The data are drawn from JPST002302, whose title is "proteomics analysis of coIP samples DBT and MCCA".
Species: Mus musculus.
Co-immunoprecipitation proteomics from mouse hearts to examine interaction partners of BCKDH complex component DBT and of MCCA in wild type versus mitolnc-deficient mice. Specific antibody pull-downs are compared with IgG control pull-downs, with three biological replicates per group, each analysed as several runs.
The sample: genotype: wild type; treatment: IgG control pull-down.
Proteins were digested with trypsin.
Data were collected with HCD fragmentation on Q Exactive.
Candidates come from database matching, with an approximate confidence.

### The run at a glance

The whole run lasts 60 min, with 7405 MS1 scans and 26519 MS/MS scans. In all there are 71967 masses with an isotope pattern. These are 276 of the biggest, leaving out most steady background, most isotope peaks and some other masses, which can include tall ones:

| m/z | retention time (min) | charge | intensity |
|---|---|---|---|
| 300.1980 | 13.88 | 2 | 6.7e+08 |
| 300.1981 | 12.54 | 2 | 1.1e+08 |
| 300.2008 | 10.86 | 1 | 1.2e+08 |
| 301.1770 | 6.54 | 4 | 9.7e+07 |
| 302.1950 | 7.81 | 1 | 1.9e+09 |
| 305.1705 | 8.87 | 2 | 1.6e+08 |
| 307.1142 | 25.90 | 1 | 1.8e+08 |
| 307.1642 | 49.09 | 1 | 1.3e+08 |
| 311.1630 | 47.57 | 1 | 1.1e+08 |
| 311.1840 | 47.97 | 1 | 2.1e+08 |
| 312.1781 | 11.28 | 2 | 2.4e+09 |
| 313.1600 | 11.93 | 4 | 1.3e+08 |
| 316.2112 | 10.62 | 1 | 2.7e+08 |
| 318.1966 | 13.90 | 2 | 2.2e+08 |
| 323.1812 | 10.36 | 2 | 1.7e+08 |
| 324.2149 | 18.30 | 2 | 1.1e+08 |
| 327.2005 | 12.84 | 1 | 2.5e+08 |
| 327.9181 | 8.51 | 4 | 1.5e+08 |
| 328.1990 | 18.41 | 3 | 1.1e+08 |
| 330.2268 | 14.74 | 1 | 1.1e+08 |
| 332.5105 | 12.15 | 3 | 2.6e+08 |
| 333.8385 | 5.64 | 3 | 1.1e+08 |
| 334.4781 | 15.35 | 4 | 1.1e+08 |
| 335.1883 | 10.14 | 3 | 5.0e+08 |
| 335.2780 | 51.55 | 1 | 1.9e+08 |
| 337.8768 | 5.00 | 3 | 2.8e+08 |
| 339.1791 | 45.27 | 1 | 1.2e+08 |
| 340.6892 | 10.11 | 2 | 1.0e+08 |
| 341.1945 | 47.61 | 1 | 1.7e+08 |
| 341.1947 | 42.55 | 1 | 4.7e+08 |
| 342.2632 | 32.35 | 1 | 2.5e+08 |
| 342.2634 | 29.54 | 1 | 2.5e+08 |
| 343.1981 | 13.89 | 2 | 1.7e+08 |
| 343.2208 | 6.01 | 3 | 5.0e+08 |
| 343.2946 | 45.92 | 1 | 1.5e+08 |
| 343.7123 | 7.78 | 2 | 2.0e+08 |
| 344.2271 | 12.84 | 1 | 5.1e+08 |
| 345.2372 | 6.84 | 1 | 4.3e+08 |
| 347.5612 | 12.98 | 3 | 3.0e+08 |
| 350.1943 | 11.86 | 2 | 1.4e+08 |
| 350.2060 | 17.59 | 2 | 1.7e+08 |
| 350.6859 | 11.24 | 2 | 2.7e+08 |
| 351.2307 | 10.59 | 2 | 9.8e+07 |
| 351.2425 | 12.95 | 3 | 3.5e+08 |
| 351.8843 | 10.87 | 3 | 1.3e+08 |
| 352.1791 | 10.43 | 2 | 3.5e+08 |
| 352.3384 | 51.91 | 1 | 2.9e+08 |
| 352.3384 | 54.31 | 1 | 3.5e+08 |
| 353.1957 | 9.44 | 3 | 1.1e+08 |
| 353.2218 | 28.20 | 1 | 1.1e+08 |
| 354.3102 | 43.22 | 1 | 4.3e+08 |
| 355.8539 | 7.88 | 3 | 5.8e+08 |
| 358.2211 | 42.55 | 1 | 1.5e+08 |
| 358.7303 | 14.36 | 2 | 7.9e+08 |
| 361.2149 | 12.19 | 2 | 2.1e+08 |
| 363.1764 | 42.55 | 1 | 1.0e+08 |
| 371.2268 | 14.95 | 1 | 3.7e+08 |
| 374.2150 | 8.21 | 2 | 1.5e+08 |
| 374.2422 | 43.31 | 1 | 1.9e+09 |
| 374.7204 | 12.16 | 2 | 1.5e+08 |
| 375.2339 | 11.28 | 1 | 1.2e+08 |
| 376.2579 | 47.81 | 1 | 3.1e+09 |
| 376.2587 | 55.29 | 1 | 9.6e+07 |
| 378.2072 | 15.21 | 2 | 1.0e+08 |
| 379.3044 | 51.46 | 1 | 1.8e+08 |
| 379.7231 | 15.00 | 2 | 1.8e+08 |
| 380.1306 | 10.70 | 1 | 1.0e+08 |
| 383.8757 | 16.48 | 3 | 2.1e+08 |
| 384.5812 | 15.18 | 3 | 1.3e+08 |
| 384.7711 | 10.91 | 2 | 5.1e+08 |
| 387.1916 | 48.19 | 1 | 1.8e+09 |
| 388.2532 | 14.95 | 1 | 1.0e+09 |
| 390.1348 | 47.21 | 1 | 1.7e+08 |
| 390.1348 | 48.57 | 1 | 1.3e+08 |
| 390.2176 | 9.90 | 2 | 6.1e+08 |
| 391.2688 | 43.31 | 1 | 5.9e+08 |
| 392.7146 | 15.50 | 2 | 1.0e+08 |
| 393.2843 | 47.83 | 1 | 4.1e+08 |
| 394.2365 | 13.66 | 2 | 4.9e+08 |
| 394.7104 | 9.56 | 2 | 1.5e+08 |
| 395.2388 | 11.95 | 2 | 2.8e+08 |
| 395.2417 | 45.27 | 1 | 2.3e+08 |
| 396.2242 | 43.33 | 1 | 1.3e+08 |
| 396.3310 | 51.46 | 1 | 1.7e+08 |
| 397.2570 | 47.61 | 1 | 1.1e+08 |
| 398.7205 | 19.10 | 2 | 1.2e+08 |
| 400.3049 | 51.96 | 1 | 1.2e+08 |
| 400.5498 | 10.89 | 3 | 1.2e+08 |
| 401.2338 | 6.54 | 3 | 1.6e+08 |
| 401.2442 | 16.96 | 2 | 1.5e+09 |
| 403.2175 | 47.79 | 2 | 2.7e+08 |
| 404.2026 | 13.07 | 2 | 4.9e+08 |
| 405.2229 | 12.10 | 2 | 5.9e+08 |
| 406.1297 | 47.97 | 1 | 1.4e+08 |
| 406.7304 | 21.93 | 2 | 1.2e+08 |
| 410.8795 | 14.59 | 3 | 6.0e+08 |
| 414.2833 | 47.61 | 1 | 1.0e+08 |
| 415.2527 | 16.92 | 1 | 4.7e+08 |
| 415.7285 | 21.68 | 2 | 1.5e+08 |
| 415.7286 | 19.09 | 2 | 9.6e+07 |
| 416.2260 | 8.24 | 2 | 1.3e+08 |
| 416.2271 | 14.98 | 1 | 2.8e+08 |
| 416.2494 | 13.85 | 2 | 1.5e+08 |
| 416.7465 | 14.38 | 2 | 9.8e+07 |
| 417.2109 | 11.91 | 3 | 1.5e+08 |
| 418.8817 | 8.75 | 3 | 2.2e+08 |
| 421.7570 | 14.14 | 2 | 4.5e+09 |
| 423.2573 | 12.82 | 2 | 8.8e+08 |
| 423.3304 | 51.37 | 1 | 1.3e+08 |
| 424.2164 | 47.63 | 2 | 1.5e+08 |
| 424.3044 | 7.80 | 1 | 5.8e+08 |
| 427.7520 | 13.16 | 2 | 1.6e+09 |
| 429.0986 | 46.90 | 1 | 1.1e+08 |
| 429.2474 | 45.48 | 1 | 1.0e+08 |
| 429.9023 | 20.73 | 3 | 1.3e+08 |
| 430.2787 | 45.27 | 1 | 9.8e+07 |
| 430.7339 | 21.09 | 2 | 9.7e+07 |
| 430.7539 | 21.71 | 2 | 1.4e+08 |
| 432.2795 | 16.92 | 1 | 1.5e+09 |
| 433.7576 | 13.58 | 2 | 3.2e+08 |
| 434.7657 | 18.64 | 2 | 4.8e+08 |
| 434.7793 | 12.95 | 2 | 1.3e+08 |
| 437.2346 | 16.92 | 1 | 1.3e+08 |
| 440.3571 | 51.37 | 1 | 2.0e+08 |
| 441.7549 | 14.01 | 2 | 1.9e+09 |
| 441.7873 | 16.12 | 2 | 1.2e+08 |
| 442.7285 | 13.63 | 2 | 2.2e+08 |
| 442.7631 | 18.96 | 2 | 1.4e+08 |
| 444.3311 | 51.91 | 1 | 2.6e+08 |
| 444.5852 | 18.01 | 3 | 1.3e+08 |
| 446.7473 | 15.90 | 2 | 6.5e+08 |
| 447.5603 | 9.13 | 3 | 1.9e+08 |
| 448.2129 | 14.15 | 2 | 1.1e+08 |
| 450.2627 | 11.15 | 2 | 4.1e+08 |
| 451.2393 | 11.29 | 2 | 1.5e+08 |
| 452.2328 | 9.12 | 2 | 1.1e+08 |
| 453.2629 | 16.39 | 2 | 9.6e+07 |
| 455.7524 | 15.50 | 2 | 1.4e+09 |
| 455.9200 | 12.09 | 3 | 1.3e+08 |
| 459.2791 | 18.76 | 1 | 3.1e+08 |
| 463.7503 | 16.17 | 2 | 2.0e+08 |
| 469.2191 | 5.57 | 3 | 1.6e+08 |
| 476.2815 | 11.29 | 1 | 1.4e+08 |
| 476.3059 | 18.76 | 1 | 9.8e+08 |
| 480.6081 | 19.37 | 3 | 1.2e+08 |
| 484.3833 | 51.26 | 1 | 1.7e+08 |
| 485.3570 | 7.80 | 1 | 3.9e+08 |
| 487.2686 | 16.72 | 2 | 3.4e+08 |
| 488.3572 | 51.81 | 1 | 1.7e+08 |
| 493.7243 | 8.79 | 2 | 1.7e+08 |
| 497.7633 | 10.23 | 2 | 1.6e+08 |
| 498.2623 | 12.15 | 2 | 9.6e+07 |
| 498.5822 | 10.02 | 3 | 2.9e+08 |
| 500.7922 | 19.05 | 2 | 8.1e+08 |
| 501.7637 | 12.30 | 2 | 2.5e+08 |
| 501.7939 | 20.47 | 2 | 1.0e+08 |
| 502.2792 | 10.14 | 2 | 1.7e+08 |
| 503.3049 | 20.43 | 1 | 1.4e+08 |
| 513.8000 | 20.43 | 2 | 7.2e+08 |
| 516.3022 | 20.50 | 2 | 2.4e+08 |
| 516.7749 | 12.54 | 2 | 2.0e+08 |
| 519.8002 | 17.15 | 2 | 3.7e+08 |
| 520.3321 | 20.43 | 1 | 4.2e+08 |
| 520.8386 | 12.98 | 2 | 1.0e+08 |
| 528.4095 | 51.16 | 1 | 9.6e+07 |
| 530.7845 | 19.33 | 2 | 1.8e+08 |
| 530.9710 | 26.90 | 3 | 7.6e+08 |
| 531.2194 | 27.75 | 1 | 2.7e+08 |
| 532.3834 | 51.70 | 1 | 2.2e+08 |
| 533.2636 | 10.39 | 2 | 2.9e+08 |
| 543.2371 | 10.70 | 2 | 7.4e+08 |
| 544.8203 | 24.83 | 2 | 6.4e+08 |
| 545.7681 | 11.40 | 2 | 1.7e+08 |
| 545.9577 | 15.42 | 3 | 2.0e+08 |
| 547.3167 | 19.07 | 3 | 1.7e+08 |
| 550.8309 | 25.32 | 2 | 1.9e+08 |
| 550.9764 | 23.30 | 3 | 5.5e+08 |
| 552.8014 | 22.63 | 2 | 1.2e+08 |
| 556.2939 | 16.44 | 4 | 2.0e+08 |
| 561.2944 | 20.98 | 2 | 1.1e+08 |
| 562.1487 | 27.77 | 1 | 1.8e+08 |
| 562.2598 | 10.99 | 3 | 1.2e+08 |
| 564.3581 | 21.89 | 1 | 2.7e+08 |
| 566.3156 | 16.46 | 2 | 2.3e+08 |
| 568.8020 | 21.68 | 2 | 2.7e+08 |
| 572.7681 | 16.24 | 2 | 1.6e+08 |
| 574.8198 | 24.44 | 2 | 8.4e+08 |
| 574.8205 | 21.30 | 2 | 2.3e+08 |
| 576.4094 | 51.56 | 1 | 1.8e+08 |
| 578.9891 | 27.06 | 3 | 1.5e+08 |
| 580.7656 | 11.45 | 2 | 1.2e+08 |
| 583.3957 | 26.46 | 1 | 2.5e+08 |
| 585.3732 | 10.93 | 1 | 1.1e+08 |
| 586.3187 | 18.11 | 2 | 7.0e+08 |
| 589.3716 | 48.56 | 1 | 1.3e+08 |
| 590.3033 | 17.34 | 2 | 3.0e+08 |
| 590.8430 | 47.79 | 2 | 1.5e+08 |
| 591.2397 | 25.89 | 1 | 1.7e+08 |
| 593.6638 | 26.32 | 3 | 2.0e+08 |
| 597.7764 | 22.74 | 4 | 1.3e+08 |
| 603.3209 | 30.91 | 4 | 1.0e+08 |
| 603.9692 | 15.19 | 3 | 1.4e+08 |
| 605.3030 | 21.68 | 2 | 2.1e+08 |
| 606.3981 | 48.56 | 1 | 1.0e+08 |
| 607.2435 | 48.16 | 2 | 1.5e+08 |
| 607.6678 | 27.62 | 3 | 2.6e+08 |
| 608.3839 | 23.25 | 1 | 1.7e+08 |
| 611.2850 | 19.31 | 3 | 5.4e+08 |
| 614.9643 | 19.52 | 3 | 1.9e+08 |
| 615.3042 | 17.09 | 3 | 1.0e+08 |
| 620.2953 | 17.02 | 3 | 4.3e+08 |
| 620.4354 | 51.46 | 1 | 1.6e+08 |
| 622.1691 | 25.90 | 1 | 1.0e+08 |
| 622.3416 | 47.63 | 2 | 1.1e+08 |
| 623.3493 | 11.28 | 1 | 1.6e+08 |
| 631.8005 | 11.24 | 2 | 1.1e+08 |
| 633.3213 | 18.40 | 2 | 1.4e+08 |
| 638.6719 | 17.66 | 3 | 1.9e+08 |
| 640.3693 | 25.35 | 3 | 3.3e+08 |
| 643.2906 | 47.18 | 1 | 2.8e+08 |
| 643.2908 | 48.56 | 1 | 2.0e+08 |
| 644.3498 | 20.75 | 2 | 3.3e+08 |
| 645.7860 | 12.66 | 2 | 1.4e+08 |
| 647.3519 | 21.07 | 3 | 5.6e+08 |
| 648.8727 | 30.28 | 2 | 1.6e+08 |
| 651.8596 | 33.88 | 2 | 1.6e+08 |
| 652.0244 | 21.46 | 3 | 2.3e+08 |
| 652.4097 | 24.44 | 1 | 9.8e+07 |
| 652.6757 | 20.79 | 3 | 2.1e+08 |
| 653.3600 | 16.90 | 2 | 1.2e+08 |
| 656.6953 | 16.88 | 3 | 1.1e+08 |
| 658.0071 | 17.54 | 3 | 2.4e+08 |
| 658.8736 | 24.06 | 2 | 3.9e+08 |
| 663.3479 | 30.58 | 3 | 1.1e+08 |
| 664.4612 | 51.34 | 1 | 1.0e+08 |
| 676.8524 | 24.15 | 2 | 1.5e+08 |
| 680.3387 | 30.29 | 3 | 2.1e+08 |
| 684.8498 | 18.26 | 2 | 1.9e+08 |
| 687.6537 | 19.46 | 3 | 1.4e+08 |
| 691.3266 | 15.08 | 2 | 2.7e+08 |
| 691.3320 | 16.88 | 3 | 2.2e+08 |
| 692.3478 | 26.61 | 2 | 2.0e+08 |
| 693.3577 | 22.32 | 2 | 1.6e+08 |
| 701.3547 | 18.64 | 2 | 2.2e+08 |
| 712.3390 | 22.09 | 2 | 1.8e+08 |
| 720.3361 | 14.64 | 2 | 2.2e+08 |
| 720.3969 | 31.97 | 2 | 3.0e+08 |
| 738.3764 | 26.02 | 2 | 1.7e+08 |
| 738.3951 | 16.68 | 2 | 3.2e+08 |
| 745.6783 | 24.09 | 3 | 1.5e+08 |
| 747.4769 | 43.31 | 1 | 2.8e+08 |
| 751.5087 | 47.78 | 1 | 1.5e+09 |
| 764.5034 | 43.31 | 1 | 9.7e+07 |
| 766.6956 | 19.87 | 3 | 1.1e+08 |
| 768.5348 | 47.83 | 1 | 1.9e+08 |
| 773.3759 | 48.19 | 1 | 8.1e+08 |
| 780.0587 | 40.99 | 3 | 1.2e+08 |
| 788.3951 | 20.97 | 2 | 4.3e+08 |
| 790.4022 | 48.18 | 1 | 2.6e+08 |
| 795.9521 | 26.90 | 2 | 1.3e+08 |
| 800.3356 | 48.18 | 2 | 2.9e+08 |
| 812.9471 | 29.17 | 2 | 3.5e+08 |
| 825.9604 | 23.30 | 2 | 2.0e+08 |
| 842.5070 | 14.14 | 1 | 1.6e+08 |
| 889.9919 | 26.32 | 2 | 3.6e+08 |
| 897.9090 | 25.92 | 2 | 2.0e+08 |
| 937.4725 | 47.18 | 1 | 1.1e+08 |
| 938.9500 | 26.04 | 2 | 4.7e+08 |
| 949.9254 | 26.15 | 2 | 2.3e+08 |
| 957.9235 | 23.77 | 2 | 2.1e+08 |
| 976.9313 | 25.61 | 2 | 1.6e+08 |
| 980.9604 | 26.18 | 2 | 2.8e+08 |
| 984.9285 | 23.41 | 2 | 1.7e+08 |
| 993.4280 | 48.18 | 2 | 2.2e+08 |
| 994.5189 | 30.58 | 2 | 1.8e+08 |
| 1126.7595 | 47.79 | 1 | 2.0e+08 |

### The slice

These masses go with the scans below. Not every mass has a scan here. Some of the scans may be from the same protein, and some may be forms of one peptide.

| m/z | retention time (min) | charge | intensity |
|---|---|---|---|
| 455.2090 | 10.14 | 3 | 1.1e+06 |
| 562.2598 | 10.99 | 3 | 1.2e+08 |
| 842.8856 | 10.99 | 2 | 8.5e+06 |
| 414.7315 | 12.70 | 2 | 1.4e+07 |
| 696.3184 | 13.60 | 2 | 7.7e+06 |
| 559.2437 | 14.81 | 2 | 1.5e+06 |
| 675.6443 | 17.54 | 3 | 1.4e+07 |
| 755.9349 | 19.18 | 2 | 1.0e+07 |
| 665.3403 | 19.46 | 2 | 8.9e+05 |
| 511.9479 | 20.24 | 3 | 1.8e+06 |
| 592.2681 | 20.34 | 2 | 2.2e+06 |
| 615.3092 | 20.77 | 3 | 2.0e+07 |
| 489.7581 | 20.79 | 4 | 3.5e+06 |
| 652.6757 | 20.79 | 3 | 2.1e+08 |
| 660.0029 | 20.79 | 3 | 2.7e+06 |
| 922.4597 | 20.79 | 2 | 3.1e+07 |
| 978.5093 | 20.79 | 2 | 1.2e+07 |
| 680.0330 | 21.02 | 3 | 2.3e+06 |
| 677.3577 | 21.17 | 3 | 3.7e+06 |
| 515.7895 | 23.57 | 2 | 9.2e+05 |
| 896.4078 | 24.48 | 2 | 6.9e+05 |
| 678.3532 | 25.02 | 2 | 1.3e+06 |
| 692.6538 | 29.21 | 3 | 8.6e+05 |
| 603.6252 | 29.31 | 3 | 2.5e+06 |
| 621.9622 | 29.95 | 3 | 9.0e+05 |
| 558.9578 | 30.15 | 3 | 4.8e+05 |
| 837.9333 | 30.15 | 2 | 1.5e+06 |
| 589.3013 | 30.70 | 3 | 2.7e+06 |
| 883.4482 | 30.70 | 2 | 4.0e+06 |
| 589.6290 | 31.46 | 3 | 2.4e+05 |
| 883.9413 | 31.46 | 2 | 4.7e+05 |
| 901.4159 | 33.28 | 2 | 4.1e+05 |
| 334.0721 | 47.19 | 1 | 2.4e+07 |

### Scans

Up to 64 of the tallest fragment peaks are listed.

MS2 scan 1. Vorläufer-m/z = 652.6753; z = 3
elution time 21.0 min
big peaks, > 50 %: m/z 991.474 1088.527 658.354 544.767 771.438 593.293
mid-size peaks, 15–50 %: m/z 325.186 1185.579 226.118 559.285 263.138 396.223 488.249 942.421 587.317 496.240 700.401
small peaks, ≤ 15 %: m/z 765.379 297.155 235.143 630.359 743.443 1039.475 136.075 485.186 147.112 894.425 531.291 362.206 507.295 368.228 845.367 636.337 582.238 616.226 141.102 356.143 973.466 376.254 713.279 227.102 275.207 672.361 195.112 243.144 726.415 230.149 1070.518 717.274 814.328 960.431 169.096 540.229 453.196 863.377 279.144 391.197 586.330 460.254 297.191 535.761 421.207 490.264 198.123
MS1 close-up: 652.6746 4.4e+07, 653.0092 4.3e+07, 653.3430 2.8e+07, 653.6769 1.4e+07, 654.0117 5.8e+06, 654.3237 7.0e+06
Marked peaks:
  136.08 Y immonium
  141.10 a2
  147.11 y1
  169.10 b2
  195.11 internal PP
  198.12 internal PQ-CO
  226.12 internal PQ
  227.10 internal PE
  230.15 internal TK
  235.14 internal VY-CO
  263.14 internal VY
  275.21 y2
  279.14 b3-H2O
  297.16 b3
  325.19 internal PQV
  356.14 internal PEE
  362.21 internal VYV
  368.23 a4
  376.25 y3
  391.20 internal QVY
  396.22 b4
  421.21 internal PPPE
  453.20 internal PPEE
  485.19 internal PEEE
  488.25 internal PQVY
  490.26 y4-NH3
  496.24 y8^2
  507.30 y4
  531.29 a5
  535.76 y9-H2O^2
  544.77 y9^2
  559.29 b5
  582.24 internal PPEEE
  587.32 internal PQVYV
  593.29 y10^2
  616.23 internal PEEEM
  630.36 a6
  636.34 y5
  658.35 b6
  700.40 internal PQVYVL
  713.28 internal PPEEEM
  717.27 internal PEEEMT
  743.44 a7
  765.38 y6
  771.44 b7
  894.43 y7
  973.47 y8-H2O
  991.47 y8
  1070.52 y9-H2O
  1088.53 y9
  1185.58 y10
Rank 1: APQVYVLPPPEEEMTKK
Conf.: 0.99
Alternative assignments: -
From: Immunoglobulin heavy constant gamma 2A (Ighg2a, P01865) (or a close relative)

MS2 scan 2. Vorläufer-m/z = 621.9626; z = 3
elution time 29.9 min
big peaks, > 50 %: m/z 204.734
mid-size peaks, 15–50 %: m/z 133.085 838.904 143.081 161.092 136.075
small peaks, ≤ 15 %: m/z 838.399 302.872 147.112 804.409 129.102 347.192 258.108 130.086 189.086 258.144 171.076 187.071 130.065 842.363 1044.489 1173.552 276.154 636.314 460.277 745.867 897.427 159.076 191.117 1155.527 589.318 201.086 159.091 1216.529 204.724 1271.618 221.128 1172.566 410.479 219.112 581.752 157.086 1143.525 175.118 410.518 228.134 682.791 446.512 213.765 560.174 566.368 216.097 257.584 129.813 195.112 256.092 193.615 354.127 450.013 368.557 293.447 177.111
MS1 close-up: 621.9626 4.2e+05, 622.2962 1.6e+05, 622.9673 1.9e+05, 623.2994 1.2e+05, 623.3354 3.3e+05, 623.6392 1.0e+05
Marked peaks: no ion series assigned
Rank 1: none found

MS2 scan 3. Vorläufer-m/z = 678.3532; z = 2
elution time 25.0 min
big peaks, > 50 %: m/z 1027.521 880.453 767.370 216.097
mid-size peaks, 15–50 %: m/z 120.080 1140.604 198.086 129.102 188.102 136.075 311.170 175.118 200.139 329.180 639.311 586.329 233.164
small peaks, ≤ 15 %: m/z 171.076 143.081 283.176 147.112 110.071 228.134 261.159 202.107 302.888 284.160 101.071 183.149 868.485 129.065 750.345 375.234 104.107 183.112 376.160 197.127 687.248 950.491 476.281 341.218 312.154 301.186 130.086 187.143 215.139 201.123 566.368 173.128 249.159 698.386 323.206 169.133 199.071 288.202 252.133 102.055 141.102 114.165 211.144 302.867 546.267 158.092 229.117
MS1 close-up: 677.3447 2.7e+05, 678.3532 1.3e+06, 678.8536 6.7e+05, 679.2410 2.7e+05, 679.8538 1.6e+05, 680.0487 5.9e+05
Marked peaks:
  101.07 Q immonium
  120.08 F immonium
  158.09 y1-NH3
  173.13 internal SL-CO
  175.12 y1
  183.11 internal SL-H2O
  187.14 internal TL-CO
  188.10 a2
  197.13 internal TL-H2O
  198.09 b2-H2O
  199.07 b2-NH3
  201.12 internal SL
  215.14 internal TL
  216.10 b2
  233.16 internal LF-CO
  261.16 internal LF
  288.20 y2
  301.19 a3
  311.17 b3-H2O
  312.15 b3-NH3
  329.18 b3
  375.23 y3
  476.28 y4
  639.31 y5
  750.35 y6-NH3
  767.37 y6
  880.45 y7
  1027.52 y8
  1140.60 y9
Rank 1: NTLFLQM[Dioxidation]TSLR
Conf.: 0.90
Alternative assignments: -
From: Ighg protein (Ighg, Q91Z05)

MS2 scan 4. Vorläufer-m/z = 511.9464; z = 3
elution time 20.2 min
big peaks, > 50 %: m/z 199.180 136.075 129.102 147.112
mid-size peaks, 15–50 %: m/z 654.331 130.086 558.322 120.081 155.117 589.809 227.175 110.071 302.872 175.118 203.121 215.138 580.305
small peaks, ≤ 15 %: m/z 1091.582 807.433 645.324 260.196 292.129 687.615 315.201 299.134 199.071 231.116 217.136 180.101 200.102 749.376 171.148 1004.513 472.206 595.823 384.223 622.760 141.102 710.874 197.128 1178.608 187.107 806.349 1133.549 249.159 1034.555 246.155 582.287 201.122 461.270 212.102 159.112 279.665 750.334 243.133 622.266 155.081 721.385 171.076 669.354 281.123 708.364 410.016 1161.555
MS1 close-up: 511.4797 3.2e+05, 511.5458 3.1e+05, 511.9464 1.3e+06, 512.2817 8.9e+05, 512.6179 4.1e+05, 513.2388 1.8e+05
Marked peaks: no ion series assigned
Rank 1: unassigned

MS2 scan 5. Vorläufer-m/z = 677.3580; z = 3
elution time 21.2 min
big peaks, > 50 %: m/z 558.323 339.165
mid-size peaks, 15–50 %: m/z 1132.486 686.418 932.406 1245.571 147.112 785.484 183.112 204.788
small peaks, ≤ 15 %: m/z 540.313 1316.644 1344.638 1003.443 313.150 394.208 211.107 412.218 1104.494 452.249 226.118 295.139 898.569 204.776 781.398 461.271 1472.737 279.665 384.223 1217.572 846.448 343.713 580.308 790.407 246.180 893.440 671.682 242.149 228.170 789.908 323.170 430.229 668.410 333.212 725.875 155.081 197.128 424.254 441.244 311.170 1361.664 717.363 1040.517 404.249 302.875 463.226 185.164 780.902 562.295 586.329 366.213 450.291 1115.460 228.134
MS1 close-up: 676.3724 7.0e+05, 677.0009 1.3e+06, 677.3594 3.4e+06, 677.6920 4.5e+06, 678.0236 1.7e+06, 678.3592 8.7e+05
Marked peaks:
  147.11 y1
  226.12 internal PGA
  228.17 y2-H2O
  246.18 y2
  279.67 y6^2
  313.15 internal PGAS
  333.21 y3
  404.25 y4
  412.22 internal PGASV
  461.27 y5
  540.31 y6-H2O
  558.32 y6
  671.68 parent-NH3^3
  1104.49 b10
  1217.57 b11
  1316.64 b12
  1472.74 b13
Rank 1: [Formyl]-QAYLQQSGAELVRPGASVK
Conf.: 0.85
Alternative assignments: -
From: Immunoglobulin heavy variable V1-12 (Ighv1-12, A0A0A6YXJ9)

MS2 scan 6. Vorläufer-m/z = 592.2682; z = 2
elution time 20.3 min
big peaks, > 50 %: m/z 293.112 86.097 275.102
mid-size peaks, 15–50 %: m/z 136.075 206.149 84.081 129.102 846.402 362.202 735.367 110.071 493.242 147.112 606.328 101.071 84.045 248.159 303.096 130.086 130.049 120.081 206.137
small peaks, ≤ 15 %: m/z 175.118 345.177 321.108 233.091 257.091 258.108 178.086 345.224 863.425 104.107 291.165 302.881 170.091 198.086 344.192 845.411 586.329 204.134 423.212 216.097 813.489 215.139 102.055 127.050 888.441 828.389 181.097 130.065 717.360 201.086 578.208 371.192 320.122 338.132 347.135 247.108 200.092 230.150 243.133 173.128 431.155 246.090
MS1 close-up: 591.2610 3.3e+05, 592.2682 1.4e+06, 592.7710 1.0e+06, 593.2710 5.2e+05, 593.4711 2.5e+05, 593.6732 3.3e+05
Marked peaks:
  84.05 E-H2O immonium
  84.08 K-NH3 immonium
  86.10 L/I immonium
  101.07 Q immonium
  102.06 E immonium
  129.10 y1-H2O
  130.05 a1
  130.09 y1-NH3
  136.08 Y immonium
  147.11 y1
  198.09 internal NT-H2O
  215.14 internal EL-CO
  216.10 internal NT
  230.15 y2-H2O
  243.13 internal EL
  246.09 internal MN
  248.16 y2
  258.11 internal QE
  293.11 a2
  303.10 b2-H2O
  321.11 b2
  344.19 y3-H2O
  345.18 y3-NH3
  347.14 internal MNT
  362.20 y3
  371.19 internal QEL
  423.21 y7-H2O^2
  431.16 b3-H2O
  493.24 y4
  578.21 b4
  606.33 y5
  717.36 y6-H2O
  735.37 y6
  845.41 y7-H2O
  846.40 y7-NH3
  863.43 y7
Rank 1: [Formyl]-EYQELMNTK
Conf.: 0.80
Alternative assignments: -
From: Keratin, type II cytoskeletal 5 (KRT5, P13647, Homo sapiens) (or a close relative), a common contaminant, if the peptide is right

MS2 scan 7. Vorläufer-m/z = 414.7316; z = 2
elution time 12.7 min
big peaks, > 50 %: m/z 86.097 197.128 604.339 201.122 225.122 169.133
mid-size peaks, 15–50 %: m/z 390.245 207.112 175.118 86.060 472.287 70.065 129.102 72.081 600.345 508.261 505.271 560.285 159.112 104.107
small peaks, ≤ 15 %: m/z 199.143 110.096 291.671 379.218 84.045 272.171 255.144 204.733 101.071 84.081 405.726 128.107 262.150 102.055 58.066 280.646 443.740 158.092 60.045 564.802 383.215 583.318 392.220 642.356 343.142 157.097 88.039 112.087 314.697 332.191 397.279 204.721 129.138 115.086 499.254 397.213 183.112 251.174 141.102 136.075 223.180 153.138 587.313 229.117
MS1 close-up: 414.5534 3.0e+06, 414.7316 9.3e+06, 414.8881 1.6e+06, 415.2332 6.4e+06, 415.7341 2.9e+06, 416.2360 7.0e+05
Marked peaks: no ion series assigned
Rank 1: none found

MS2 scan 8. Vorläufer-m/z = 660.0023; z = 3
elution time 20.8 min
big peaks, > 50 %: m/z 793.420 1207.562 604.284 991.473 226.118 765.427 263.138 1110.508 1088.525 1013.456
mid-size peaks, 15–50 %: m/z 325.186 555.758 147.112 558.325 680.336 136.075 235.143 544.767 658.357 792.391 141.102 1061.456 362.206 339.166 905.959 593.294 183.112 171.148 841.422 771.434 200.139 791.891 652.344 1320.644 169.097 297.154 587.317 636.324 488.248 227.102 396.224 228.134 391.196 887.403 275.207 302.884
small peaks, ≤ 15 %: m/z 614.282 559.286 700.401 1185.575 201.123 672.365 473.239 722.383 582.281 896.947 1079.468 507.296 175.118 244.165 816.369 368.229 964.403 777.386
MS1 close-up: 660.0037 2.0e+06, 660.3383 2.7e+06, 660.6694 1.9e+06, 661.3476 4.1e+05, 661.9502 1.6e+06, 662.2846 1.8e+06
Relative to scan 1, this peptide measures about 21.98 Da heavier. Shared peaks include that scan's b3, b4, b5, b6, b7, y1, y2 and y4. Moved by the same mass, divided by the ion's charge: scan 1's y8 to 1013.46, y9 to 1110.51, y9^2 to 555.76, y10 to 1207.56, y10^2 to 604.28.
Marked peaks:
  136.08 Y immonium
  141.10 a2
  147.11 y1
  169.10 b2
  275.21 y2
  297.15 b3
  325.19 internal PQV
  362.21 internal VYV
  368.23 a4
  391.20 internal QVY
  396.22 b4
  488.25 internal PQVY
  507.30 y4
  555.76 y9^2
  559.29 b5
  587.32 internal PQVYV
  604.28 y10^2
  636.32 y16^3
  658.36 b6
  700.40 internal PQVYVL
  771.43 b7
  791.89 y13^2
  792.39 y13^2 isotope
  841.42 y14^2
  896.95 y15-NH3^2
  1013.46 y8
  1110.51 y9
  1207.56 y10
  1320.64 y11
Rank 1: APQVYVLPPPEEEMTKK + a sodium ion in place of a proton (+21.982 Da) (site open)
Conf.: 0.90
Alternative assignments: -
From: Immunoglobulin heavy constant gamma 2A (Ighg2a, P01865) (or a close relative)

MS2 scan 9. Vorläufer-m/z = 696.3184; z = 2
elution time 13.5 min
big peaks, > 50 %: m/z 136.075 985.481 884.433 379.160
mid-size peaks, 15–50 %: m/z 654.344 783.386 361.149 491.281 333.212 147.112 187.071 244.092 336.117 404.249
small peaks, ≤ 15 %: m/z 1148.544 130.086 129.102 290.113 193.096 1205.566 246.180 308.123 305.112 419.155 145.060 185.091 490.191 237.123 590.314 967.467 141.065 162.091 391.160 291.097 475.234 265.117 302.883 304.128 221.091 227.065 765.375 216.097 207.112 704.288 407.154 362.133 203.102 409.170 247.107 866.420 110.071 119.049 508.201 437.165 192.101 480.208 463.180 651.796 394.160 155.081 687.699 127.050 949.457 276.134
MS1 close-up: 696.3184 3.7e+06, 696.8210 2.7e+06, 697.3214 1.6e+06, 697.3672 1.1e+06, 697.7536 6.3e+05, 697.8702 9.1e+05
Marked peaks:
  129.10 y1-H2O
  130.09 y1-NH3
  136.08 Y immonium
  147.11 y1
  185.09 internal TT-H2O
  187.07 b2
  193.10 internal GY-CO
  203.10 internal TT
  216.10 a3
  221.09 internal GY
  227.07 b3-NH3
  237.12 internal YT-CO
  244.09 b3
  246.18 y2
  247.11 internal YT-H2O
  265.12 internal YT
  333.21 y3
  336.12 internal N[Deamidated]GY
  379.16 a4
  394.16 internal TEY
  404.25 y4
  407.15 b4
  409.17 internal YSAS
  437.17 internal N[Deamidated]GYT
  480.21 a5
  490.19 b5-H2O
  491.28 y5
  508.20 b5
  651.80 y12-H2O^2
  654.34 y6
  765.38 y7-H2O
  783.39 y7
  866.42 y8-H2O
  884.43 y8
  967.47 y9-H2O
  985.48 y9
  1148.54 y10
  1205.57 y11
Rank 1: AN[Deamidated]GYTTEYSASVK
Conf.: 0.95
Alternative assignments: -
From: Igh protein (Igh, I6L985)

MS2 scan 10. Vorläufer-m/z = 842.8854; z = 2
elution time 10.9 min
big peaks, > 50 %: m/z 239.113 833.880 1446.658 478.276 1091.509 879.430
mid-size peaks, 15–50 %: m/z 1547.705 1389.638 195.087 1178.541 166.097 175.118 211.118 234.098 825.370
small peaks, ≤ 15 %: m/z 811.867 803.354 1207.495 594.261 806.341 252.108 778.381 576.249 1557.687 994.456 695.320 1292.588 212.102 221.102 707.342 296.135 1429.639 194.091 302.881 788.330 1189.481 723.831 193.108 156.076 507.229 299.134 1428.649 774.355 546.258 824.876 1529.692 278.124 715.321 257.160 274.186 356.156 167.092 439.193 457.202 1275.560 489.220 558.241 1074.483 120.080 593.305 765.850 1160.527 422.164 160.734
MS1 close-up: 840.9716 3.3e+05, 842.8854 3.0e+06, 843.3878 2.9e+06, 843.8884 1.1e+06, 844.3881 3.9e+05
Marked peaks:
  120.08 F immonium
  175.12 y1
  211.12 a2
  212.10 internal PN
  221.10 b2-H2O
  239.11 b2
  257.16 y2-NH3
  274.19 y2
  278.12 b3-H2O
  296.14 b3
  299.13 internal PNS
  356.16 internal GPNS
  478.28 y4
  489.22 b5-H2O
  507.23 b5
  546.26 y10^2
  576.25 b6-H2O
  593.31 y5
  594.26 b6
  695.32 y13^2
  707.34 y6
  715.32 y14-NH3^2
  723.83 y14^2
  765.85 y15-NH3^2
  774.36 y15^2
  778.38 y7
  788.33 b8-H2O
  806.34 b8
  833.88 parent-H2O^2
  879.43 y8
  994.46 y9
  1074.48 y10-NH3
  1091.51 y10
  1160.53 y11-H2O
  1178.54 y11
  1189.48 b12-H2O
  1207.50 b12
  1275.56 y12-NH3
  1292.59 y12
  1389.64 y13
  1428.65 y14-H2O
  1429.64 y14-NH3
  1446.66 y14
  1529.69 y15-H2O
  1547.71 y15
Rank 1: HTGPNSPDTANDGFVR
Conf.: 0.99
Alternative assignments: -
From: Heterogeneous nuclear ribonucleoprotein H (Hnrnph1, O35737) (or a close relative)

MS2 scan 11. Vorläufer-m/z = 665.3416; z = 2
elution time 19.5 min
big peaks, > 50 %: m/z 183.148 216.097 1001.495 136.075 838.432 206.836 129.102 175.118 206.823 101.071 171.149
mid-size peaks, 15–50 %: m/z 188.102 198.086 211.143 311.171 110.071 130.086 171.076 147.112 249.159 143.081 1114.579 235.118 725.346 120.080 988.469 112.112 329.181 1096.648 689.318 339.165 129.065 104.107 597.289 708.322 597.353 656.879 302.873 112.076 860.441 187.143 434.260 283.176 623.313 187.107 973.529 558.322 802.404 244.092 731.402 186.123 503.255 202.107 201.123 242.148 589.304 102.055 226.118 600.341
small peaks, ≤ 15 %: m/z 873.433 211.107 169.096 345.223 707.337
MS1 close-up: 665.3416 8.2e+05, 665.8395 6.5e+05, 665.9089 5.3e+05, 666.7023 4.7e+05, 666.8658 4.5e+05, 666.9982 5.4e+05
Marked peaks:
  101.07 Q immonium
  129.10 y1-H2O
  130.09 y1-NH3
  136.08 Y immonium
  147.11 y1
  188.10 a2
  198.09 b2-H2O
  216.10 b2
  311.17 b3-H2O
  329.18 b3
  434.26 y4
  597.29 y5
  707.34 y6-H2O
  708.32 y6-NH3
  725.35 y6
  838.43 y7
  1001.50 y8
  1114.58 y9
Rank 1: NTLYLQM[Dioxidation]SSLK
Conf.: 0.90
Alternative assignments: -
From: MAb 44B1 heavy chain (HC, A0A0E4B366)

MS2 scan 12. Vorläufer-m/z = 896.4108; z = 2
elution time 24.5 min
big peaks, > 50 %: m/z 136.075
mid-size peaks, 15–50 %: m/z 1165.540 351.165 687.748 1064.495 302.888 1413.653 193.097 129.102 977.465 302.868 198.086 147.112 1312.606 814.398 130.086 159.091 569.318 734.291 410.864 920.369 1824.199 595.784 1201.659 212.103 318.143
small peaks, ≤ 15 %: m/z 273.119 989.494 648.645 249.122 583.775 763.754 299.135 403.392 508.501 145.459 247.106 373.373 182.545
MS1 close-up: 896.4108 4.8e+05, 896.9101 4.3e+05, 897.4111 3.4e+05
Marked peaks:
  129.10 y1-H2O
  130.09 y1-NH3
  136.08 Y immonium
  147.11 y1
  159.09 W immonium
  198.09 b3-H2O
  249.12 internal TF
  569.32 y4
  814.40 y6
  977.47 y7
  1064.50 y8
  1165.54 y9
  1312.61 y10
  1413.65 y11
Rank 1: ASGYTFTSYNMHWVK
Conf.: 0.99
Alternative assignments: -
From: Immunoglobulin heavy variable V1-12 (Ighv1-12, A0A0A6YXJ9)

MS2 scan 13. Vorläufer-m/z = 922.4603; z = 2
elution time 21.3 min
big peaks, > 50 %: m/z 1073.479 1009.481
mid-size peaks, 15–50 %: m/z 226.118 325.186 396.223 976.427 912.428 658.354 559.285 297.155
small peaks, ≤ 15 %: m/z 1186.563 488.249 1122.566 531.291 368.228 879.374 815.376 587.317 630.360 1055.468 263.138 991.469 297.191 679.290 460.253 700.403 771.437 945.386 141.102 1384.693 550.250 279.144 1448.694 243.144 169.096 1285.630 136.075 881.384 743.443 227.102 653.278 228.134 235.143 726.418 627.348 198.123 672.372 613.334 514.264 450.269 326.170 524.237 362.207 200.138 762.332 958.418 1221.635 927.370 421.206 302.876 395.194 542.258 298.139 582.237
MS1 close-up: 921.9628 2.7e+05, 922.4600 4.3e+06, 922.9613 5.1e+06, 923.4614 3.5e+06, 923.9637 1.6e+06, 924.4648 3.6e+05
Against scan 1, this peptide measures about 112.10 Da lighter. Recurring here: that scan's b2, b3, b4, b5, b6 and b7. Moved by the same mass: that scan's y4 to 395.19 (y3 here), y5 to 524.24 (y4 here), y6 to 653.28 (y5 here), y8 to 879.37 (y7 here), y9 to 976.43 (y8 here).
Marked peaks:
  136.08 Y immonium
  141.10 a2
  169.10 b2
  198.12 internal PQ-CO
  200.14 internal QV-CO
  226.12 internal PQ
  227.10 internal PE
  228.13 internal QV
  235.14 internal VY-CO
  263.14 internal VY
  279.14 b3-H2O
  297.16 b3
  325.19 internal PQV
  362.21 internal VYV
  368.23 a4
  395.19 y3
  396.22 b4
  421.21 internal PPPE
  488.25 internal PQVY
  524.24 y4
  531.29 a5
  542.26 b5-NH3
  550.25 internal PPPEE
  559.29 b5
  582.24 internal PPEEE
  587.32 internal PQVYV
  630.36 a6
  653.28 y5
  658.35 b6
  679.29 internal PPPEEE
  700.40 internal PQVYVL
  743.44 a7
  771.44 b7
  815.38 y7-CH4SO
  879.37 y7
  912.43 y8-CH4SO
  958.42 y8-H2O
  976.43 y8
  1009.48 y9-CH4SO
  1055.47 y9-H2O
  1073.48 y9
  1122.57 y10-CH4SO
  1186.56 y10
  1221.64 y11-CH4SO
  1285.63 y11
  1384.69 y12-CH4SO
  1448.69 y12
Rank 1: APQVYVLPPPEEEM[Oxidation]TK
Conf.: 0.99
Alternative assignments: -
From: Immunoglobulin heavy constant gamma 2A (Ighg2a, P01865) (or a close relative)

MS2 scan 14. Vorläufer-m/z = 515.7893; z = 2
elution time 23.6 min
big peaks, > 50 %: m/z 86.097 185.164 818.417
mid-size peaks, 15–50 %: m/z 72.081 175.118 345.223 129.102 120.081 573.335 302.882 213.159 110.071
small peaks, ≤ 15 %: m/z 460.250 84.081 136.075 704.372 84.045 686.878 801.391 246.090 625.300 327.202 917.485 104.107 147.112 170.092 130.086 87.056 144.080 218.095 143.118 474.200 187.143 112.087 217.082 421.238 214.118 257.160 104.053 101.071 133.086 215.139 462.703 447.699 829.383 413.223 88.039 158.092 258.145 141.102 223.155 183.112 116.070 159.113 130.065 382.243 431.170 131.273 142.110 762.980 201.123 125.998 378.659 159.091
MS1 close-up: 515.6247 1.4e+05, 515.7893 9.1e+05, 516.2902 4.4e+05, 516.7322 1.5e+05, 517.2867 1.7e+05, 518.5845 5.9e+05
Marked peaks:
  72.08 V immonium
  86.10 L/I immonium
  87.06 N immonium
  88.04 D immonium
  104.05 M immonium
  112.09 R-NH3 immonium
  158.09 y1-NH3
  175.12 y1
  185.16 a2
  213.16 b2
  214.12 internal VN
  218.10 internal NM-CO
  246.09 internal NM
  257.16 y2-NH3
  327.20 b3
  345.22 y3
  460.25 y4
  474.20 internal NMLD
  573.34 y5
  704.37 y6
  801.39 y7-NH3
  818.42 y7
  917.49 y8
Rank 1: LVNMLDAVR
Conf.: 0.99
Alternative assignments: -
From: Caveolae-associated protein 2 (Cavin2, Q63918)

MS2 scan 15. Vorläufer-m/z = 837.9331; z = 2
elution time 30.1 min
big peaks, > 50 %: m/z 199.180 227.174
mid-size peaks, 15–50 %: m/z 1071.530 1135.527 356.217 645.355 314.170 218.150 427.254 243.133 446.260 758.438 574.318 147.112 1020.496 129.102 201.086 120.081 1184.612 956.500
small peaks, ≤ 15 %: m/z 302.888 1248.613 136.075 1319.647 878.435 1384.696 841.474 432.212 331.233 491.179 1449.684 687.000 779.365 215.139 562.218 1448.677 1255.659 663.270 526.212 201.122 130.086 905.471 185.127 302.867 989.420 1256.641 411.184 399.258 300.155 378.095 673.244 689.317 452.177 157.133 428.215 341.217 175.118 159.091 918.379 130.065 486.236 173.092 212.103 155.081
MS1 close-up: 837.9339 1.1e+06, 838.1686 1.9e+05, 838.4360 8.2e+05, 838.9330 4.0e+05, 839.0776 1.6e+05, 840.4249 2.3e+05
Marked peaks:
  129.10 y1-H2O
  130.09 y1-NH3
  147.11 y1
  157.13 internal AL-CO
  173.09 internal EA-CO
  185.13 internal AL
  199.18 a2
  201.09 internal EA
  201.12 y2-NH3
  215.14 internal LE-CO
  218.15 y2
  227.17 b2
  243.13 internal LE
  300.16 internal ALD
  314.17 internal LEA
  331.23 y3
  356.22 b3
  378.10 internal DDM[Oxidation]
  399.26 a4
  427.25 b4
  428.22 internal LAQD
  446.26 y4
  491.18 internal LDDM[Oxidation]
  574.32 y5
  645.36 y6
  758.44 y7
  841.47 y8-CH4SO
  905.47 y8
  956.50 y9-CH4SO
  1020.50 y9
  1071.53 y10-CH4SO
  1135.53 y10
  1184.61 y11-CH4SO
  1248.61 y11
  1319.65 y12
  1384.70 y13-CH4SO
  1448.68 y13
  1449.68 y13 isotope
Rank 1: LLEALDDM[Oxidation]LAQDIAK
Conf.: 0.99
Alternative assignments: -
From: EH domain-containing protein 2 (Ehd2, Q8BH64)

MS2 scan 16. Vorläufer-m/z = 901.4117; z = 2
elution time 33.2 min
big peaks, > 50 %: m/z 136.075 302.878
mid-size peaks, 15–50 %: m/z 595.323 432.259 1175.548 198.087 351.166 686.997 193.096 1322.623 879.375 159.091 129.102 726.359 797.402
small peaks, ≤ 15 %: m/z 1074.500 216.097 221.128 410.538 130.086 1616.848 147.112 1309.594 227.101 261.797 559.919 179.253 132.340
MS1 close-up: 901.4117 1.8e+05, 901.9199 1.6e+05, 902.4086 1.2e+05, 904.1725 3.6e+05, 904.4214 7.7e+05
Marked peaks:
  129.10 y1-H2O
  130.09 y1-NH3
  136.08 Y immonium
  147.11 y1
  159.09 W immonium
  198.09 b3-H2O
  216.10 b3
  432.26 y3
  1074.50 y8
  1175.55 y9
  1322.62 y10
Rank 1: ASGYTFTDHIM[Dioxidation]NWVK
Conf.: 0.35
Alternative assignments: -
From: Immunoglobulin heavy variable V1-11 (Ighv1-11, A0A0A6YWI9), if the peptide is right

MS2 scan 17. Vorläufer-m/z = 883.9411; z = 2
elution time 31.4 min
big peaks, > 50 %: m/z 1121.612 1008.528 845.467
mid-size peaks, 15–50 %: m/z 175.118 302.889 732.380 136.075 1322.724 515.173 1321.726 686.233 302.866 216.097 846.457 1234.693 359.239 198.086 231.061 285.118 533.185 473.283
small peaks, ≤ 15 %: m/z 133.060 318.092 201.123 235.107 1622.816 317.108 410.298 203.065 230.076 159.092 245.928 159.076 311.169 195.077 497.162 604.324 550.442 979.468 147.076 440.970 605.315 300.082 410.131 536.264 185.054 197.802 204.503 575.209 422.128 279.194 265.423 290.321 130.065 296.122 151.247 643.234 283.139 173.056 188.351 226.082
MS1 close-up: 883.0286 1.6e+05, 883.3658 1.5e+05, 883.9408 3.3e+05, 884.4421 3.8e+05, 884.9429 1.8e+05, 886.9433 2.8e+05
Marked peaks:
  136.08 Y immonium
  175.12 y1
  198.09 internal SQ-H2O
  201.12 internal SI
  203.07 a2
  216.10 internal SQ
  231.06 b2
  300.08 b3-H2O
  318.09 b3
  359.24 y3
  473.28 y4
  515.17 b5-H2O
  533.19 b5
  604.32 y5
  732.38 y6
  845.47 y7
  1008.53 y8
  1121.61 y9
  1234.69 y10
  1321.73 y11
  1322.72 y11 isotope
Rank 1: DN[Deamidated]SQSILYLQMNALR
Conf.: 0.95
Alternative assignments: -
From: Igh protein (Igh, I6L985)

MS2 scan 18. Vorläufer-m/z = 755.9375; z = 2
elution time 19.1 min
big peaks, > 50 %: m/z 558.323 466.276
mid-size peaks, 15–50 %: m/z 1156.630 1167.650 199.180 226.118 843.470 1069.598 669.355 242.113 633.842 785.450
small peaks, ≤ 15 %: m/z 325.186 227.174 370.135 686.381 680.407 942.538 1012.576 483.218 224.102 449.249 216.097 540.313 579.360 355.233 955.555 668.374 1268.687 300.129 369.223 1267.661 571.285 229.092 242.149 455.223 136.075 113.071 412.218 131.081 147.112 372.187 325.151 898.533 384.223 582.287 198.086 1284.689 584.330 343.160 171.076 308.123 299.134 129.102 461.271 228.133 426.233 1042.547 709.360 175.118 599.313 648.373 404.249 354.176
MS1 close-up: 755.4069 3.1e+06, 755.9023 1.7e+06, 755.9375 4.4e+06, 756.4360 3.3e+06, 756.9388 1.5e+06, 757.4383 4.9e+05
Marked peaks:
  129.10 y1-H2O
  147.11 y1
  198.09 internal QS-H2O
  199.18 a2
  216.10 internal QS
  226.12 internal QP
  227.17 b2
  228.13 internal VQ
  242.15 internal LQ
  299.13 internal PGGS
  325.19 internal VQP
  355.23 b3
  384.22 y8-H2O^2
  404.25 y4
  412.22 internal PGGSL
  461.27 y5
  540.31 y6-H2O
  558.32 y6
  633.84 y14-H2O^2
  668.37 y7-H2O
  669.36 y7-NH3
  686.38 y7
  785.45 y8
  898.53 y9
  955.56 y10
  1012.58 y11
  1069.60 y12
  1156.63 y13
  1267.66 y14-NH3
  1284.69 y14
Rank 1: LLQSGGGLVQPGGSLK
Conf.: 0.90
Alternative assignments: -
From: a variant or close relative of Igh protein (Igh, Q4V9Z4)

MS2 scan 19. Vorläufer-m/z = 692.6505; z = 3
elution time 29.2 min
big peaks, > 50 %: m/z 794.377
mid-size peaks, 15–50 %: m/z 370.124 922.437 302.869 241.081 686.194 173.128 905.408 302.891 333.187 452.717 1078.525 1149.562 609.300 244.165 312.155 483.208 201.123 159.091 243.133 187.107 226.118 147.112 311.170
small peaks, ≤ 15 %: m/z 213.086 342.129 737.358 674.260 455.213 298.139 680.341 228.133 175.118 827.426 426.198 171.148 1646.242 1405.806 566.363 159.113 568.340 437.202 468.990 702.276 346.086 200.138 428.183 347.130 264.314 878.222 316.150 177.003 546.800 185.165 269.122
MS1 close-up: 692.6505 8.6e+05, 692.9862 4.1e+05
Marked peaks:
  159.11 internal SV-CO
  175.12 y1
  187.11 internal SV
  200.14 internal VQ-CO
  213.09 a2
  228.13 internal VQ
  241.08 b2
  243.13 internal EL
  298.14 internal ESV-H2O
  316.15 internal ESV
  333.19 y3
  342.13 a3
  370.12 b3
  452.72 y9-H2O^2
  455.21 a4
  483.21 b4
  609.30 y5
  680.34 y6
  737.36 y7
  794.38 y8
  905.41 y9-NH3
  922.44 y9
  1078.53 y11
  1149.56 y12
Rank 1: [Gln->pyro-Glu]-QEELESVEAGVQGGAFEGTR
Conf.: 0.90
Alternative assignments: -
From: EH domain-containing protein 2 (Ehd2, Q8BH64)

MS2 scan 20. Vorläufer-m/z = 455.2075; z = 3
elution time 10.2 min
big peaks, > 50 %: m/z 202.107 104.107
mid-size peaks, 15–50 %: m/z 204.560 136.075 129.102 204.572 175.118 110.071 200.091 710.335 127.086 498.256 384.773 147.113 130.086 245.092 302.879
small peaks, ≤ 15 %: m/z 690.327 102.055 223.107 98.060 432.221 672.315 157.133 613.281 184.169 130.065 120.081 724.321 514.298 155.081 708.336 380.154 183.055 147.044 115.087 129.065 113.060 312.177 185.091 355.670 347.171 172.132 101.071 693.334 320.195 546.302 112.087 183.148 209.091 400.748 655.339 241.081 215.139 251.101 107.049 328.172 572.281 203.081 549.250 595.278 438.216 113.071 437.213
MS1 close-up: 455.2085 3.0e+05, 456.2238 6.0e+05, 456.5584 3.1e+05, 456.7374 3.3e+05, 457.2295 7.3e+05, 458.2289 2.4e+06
Marked peaks:
  101.07 Q immonium
  102.06 E immonium
  110.07 H immonium
  112.09 R-NH3 immonium
  127.09 a2
  155.08 b2
  175.12 y1
  312.18 y2
  355.67 y5^2
  380.15 b5-NH3
  498.26 y3
  613.28 y4
  710.34 y5
Rank 1: GPGGQQEPDWHR
Conf.: 0.99
Alternative assignments: -
From: Papilin (Papln, Q9EPX2)

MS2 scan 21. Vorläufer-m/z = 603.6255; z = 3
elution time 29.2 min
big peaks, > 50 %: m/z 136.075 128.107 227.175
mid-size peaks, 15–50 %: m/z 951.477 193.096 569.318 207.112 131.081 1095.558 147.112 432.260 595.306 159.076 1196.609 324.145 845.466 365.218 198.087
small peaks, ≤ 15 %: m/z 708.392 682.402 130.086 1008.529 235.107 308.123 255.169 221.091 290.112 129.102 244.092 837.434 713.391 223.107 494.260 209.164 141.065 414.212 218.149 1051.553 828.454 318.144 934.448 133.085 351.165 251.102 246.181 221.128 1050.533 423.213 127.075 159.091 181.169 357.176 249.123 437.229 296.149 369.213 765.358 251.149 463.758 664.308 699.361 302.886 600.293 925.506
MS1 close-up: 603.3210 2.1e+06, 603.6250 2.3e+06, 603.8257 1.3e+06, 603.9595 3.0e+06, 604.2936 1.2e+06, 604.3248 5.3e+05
Marked peaks:
  129.10 y1-H2O
  130.09 y1-NH3
  131.08 a2
  136.08 Y immonium
  141.07 b2-H2O
  147.11 y1
  159.08 b2
  159.09 W immonium
  198.09 b3-H2O
  246.18 y2
  290.11 internal SGY-H2O
  308.12 internal SGY
  414.21 internal YIH
  423.21 internal HWV
  432.26 y3
  437.23 internal IHW
  569.32 y4
  600.29 internal YIHW
  682.40 y5
  845.47 y6
  1008.53 y7
  1095.56 y8
  1196.61 y9
Rank 1: ASGYSFTSYYIHWVK
Conf.: 0.99
Alternative assignments: -
From: Immunoglobulin heavy variable 1-66 (Ighv1-66, A0A075B5X5)

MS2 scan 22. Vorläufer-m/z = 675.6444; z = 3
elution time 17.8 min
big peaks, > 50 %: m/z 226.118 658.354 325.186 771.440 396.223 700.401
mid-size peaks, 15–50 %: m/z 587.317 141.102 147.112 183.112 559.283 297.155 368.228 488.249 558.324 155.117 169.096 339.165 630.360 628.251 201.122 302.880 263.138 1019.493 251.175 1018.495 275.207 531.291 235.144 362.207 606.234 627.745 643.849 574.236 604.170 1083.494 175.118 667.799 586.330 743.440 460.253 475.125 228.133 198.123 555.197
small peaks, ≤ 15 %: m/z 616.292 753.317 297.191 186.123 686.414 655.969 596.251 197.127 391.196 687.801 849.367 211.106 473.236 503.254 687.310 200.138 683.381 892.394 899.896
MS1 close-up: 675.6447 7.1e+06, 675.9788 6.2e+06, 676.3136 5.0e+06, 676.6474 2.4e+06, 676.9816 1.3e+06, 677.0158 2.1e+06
Relative to scan 1, the neutral mass is about 68.91 Da heavier. The peaks in common include scan 1's b2, b3, b4, b5, b6, b7, y1 and y2. Moved by the same mass, divided by the ion's charge: scan 1's y10^2 to 627.75.
Marked peaks:
  141.10 a2
  147.11 y1
  169.10 b2
  275.21 y2
  297.16 b3
  325.19 internal PQV
  362.21 internal VYV
  368.23 a4
  391.20 internal QVY
  396.22 b4
  488.25 internal PQVY
  531.29 a5
  559.28 b5
  587.32 internal PQVYV
  627.75 y10^2
  630.36 a6
  658.35 b6
  700.40 internal PQVYVL
  743.44 a7
  771.44 b7
Rank 1: APQVYVLPPPEEEM[Oxidation]TKK + an iron(III) ion in place of three protons (+52.911 Da) (site open)
Conf.: 0.75
Alternative assignments: -
From: Immunoglobulin heavy constant gamma 2A (Ighg2a, P01865) (or a close relative), if the peptide is right

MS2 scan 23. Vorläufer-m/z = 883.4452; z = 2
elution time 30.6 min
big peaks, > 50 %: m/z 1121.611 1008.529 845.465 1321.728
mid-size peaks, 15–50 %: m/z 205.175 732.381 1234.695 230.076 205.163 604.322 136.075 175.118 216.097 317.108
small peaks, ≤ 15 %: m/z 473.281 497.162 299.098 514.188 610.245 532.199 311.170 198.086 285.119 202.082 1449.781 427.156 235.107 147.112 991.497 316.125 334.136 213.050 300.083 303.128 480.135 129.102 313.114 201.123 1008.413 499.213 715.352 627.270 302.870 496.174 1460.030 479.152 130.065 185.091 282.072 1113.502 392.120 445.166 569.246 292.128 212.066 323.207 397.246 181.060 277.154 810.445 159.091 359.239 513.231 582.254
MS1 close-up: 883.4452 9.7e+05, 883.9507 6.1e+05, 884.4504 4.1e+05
Against scan 17, this peptide measures about 0.99 Da lighter. Recurring here: that scan's y4, y5, y6, y7, y8, y9, y10 and y11. Shifted by that mass: that scan's b3 to 317.11, b5 to 532.20.
Marked peaks:
  136.08 Y immonium
  175.12 y1
  198.09 internal SQ-H2O
  201.12 internal SI
  202.08 a2
  212.07 b2-H2O
  213.05 b2-NH3
  216.10 internal SQ
  230.08 b2
  277.15 internal LY
  285.12 internal SQS-H2O
  299.10 b3-H2O
  300.08 b3-NH3
  303.13 internal SQS
  317.11 b3
  359.24 y3
  427.16 b4-H2O
  445.17 b4
  473.28 y4
  514.19 b5-H2O
  532.20 b5
  604.32 y5
  627.27 b6-H2O
  715.35 y6-NH3
  732.38 y6
  845.47 y7
  991.50 y8-NH3
  1008.53 y8
  1121.61 y9
  1234.70 y10
  1321.73 y11
  1449.78 y12
Rank 1: DNSQSILYLQMNALR
Conf.: 0.99
Alternative assignments: -
From: Igh protein (Igh, I6L985)

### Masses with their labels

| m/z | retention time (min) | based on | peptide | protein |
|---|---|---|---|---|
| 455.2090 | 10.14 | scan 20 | GPGGQQEPDWHR | Papln |
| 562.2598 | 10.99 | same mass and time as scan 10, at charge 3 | HTGPNSPDTANDGFVR | Hnrnph1 (or a close relative) |
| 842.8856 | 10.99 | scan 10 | HTGPNSPDTANDGFVR | Hnrnph1 (or a close relative) |
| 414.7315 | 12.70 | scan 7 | unknown | - |
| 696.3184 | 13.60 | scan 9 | AN[Deamidated]GYTTEYSASVK | Igh |
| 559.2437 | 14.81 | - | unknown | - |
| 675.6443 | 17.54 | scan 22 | APQVYVLPPPEEEM[Oxidation]TKK + an iron(III) ion in place of three protons (+52.911 Da) (site open) (uncertain) | Ighg2a (or a close relative), if the peptide is right |
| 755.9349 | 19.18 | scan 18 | LLQSGGGLVQPGGSLK | a variant or close relative of Igh |
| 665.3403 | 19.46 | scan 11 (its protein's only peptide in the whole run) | NTLYLQM[Dioxidation]SSLK | MAb 44B1 heavy chain (A0A0E4B366) (rests on one peptide) |
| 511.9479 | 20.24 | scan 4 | unknown | - |
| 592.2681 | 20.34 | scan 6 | [Formyl]-EYQELMNTK (uncertain) | KRT5 of Homo sapiens (or a close relative), a contaminant, if the peptide is right |
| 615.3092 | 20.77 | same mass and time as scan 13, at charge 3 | APQVYVLPPPEEEM[Oxidation]TK | Ighg2a (or a close relative) |
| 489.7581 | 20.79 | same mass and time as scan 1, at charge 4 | APQVYVLPPPEEEMTKK | Ighg2a (or a close relative) |
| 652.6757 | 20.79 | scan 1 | APQVYVLPPPEEEMTKK | Ighg2a (or a close relative) |
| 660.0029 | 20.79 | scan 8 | APQVYVLPPPEEEMTKK with a sodium ion in place of a proton (+21.982 Da); the site is not settled | Ighg2a (or a close relative) |
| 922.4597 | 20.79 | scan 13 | APQVYVLPPPEEEM[Oxidation]TK | Ighg2a (or a close relative) |
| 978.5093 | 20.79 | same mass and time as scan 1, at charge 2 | APQVYVLPPPEEEMTKK | Ighg2a (or a close relative) |
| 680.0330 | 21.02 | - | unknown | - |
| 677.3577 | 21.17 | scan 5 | [Formyl]-QAYLQQSGAELVRPGASVK | Ighv1-12 |
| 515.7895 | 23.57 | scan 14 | LVNMLDAVR | Cavin2 |
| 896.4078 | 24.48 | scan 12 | ASGYTFTSYNMHWVK | Ighv1-12 |
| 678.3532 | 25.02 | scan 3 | NTLFLQM[Dioxidation]TSLR | Ighg |
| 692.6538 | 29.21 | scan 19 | [Gln->pyro-Glu]-QEELESVEAGVQGGAFEGTR | Ehd2 |
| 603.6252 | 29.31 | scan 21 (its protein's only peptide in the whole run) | ASGYSFTSYYIHWVK | Ighv1-66 (rests on one peptide) |
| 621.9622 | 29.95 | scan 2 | unknown | - |
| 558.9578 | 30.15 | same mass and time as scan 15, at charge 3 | LLEALDDM[Oxidation]LAQDIAK | Ehd2 |
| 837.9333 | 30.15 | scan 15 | LLEALDDM[Oxidation]LAQDIAK | Ehd2 |
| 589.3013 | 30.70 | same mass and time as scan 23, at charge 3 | DNSQSILYLQMNALR | Igh |
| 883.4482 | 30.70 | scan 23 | DNSQSILYLQMNALR | Igh |
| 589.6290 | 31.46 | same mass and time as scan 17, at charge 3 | DN[Deamidated]SQSILYLQMNALR | Igh |
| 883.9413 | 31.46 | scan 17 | DN[Deamidated]SQSILYLQMNALR | Igh |
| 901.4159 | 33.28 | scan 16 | ASGYTFTDHIM[Dioxidation]NWVK (only a guess) | Ighv1-11, if the peptide is right |
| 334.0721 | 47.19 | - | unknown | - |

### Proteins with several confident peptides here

- Scans 1, 8 and 13: 2 peptides of Immunoglobulin heavy constant gamma 2A (Ighg2a, P01865). These scans cover residues 227-243 of its 398 residues. Each could also come from a close relative. Scan 22 may belong here too.
- Scans 5 and 12: 2 peptides of Immunoglobulin heavy variable V1-12 (Ighv1-12, A0A0A6YXJ9). These scans cover residues 20-38 and 43-57 of its 117 residues.
- Scans 9, 17 and 23: 2 peptides of Igh protein (Igh, I6L985). These scans cover residues 74-86 and 94-108 of its 469 residues.
- Scans 15 and 19: 2 peptides of EH domain-containing protein 2 (Ehd2, Q8BH64). These scans cover residues 378-392 and 399-418 of its 543 residues.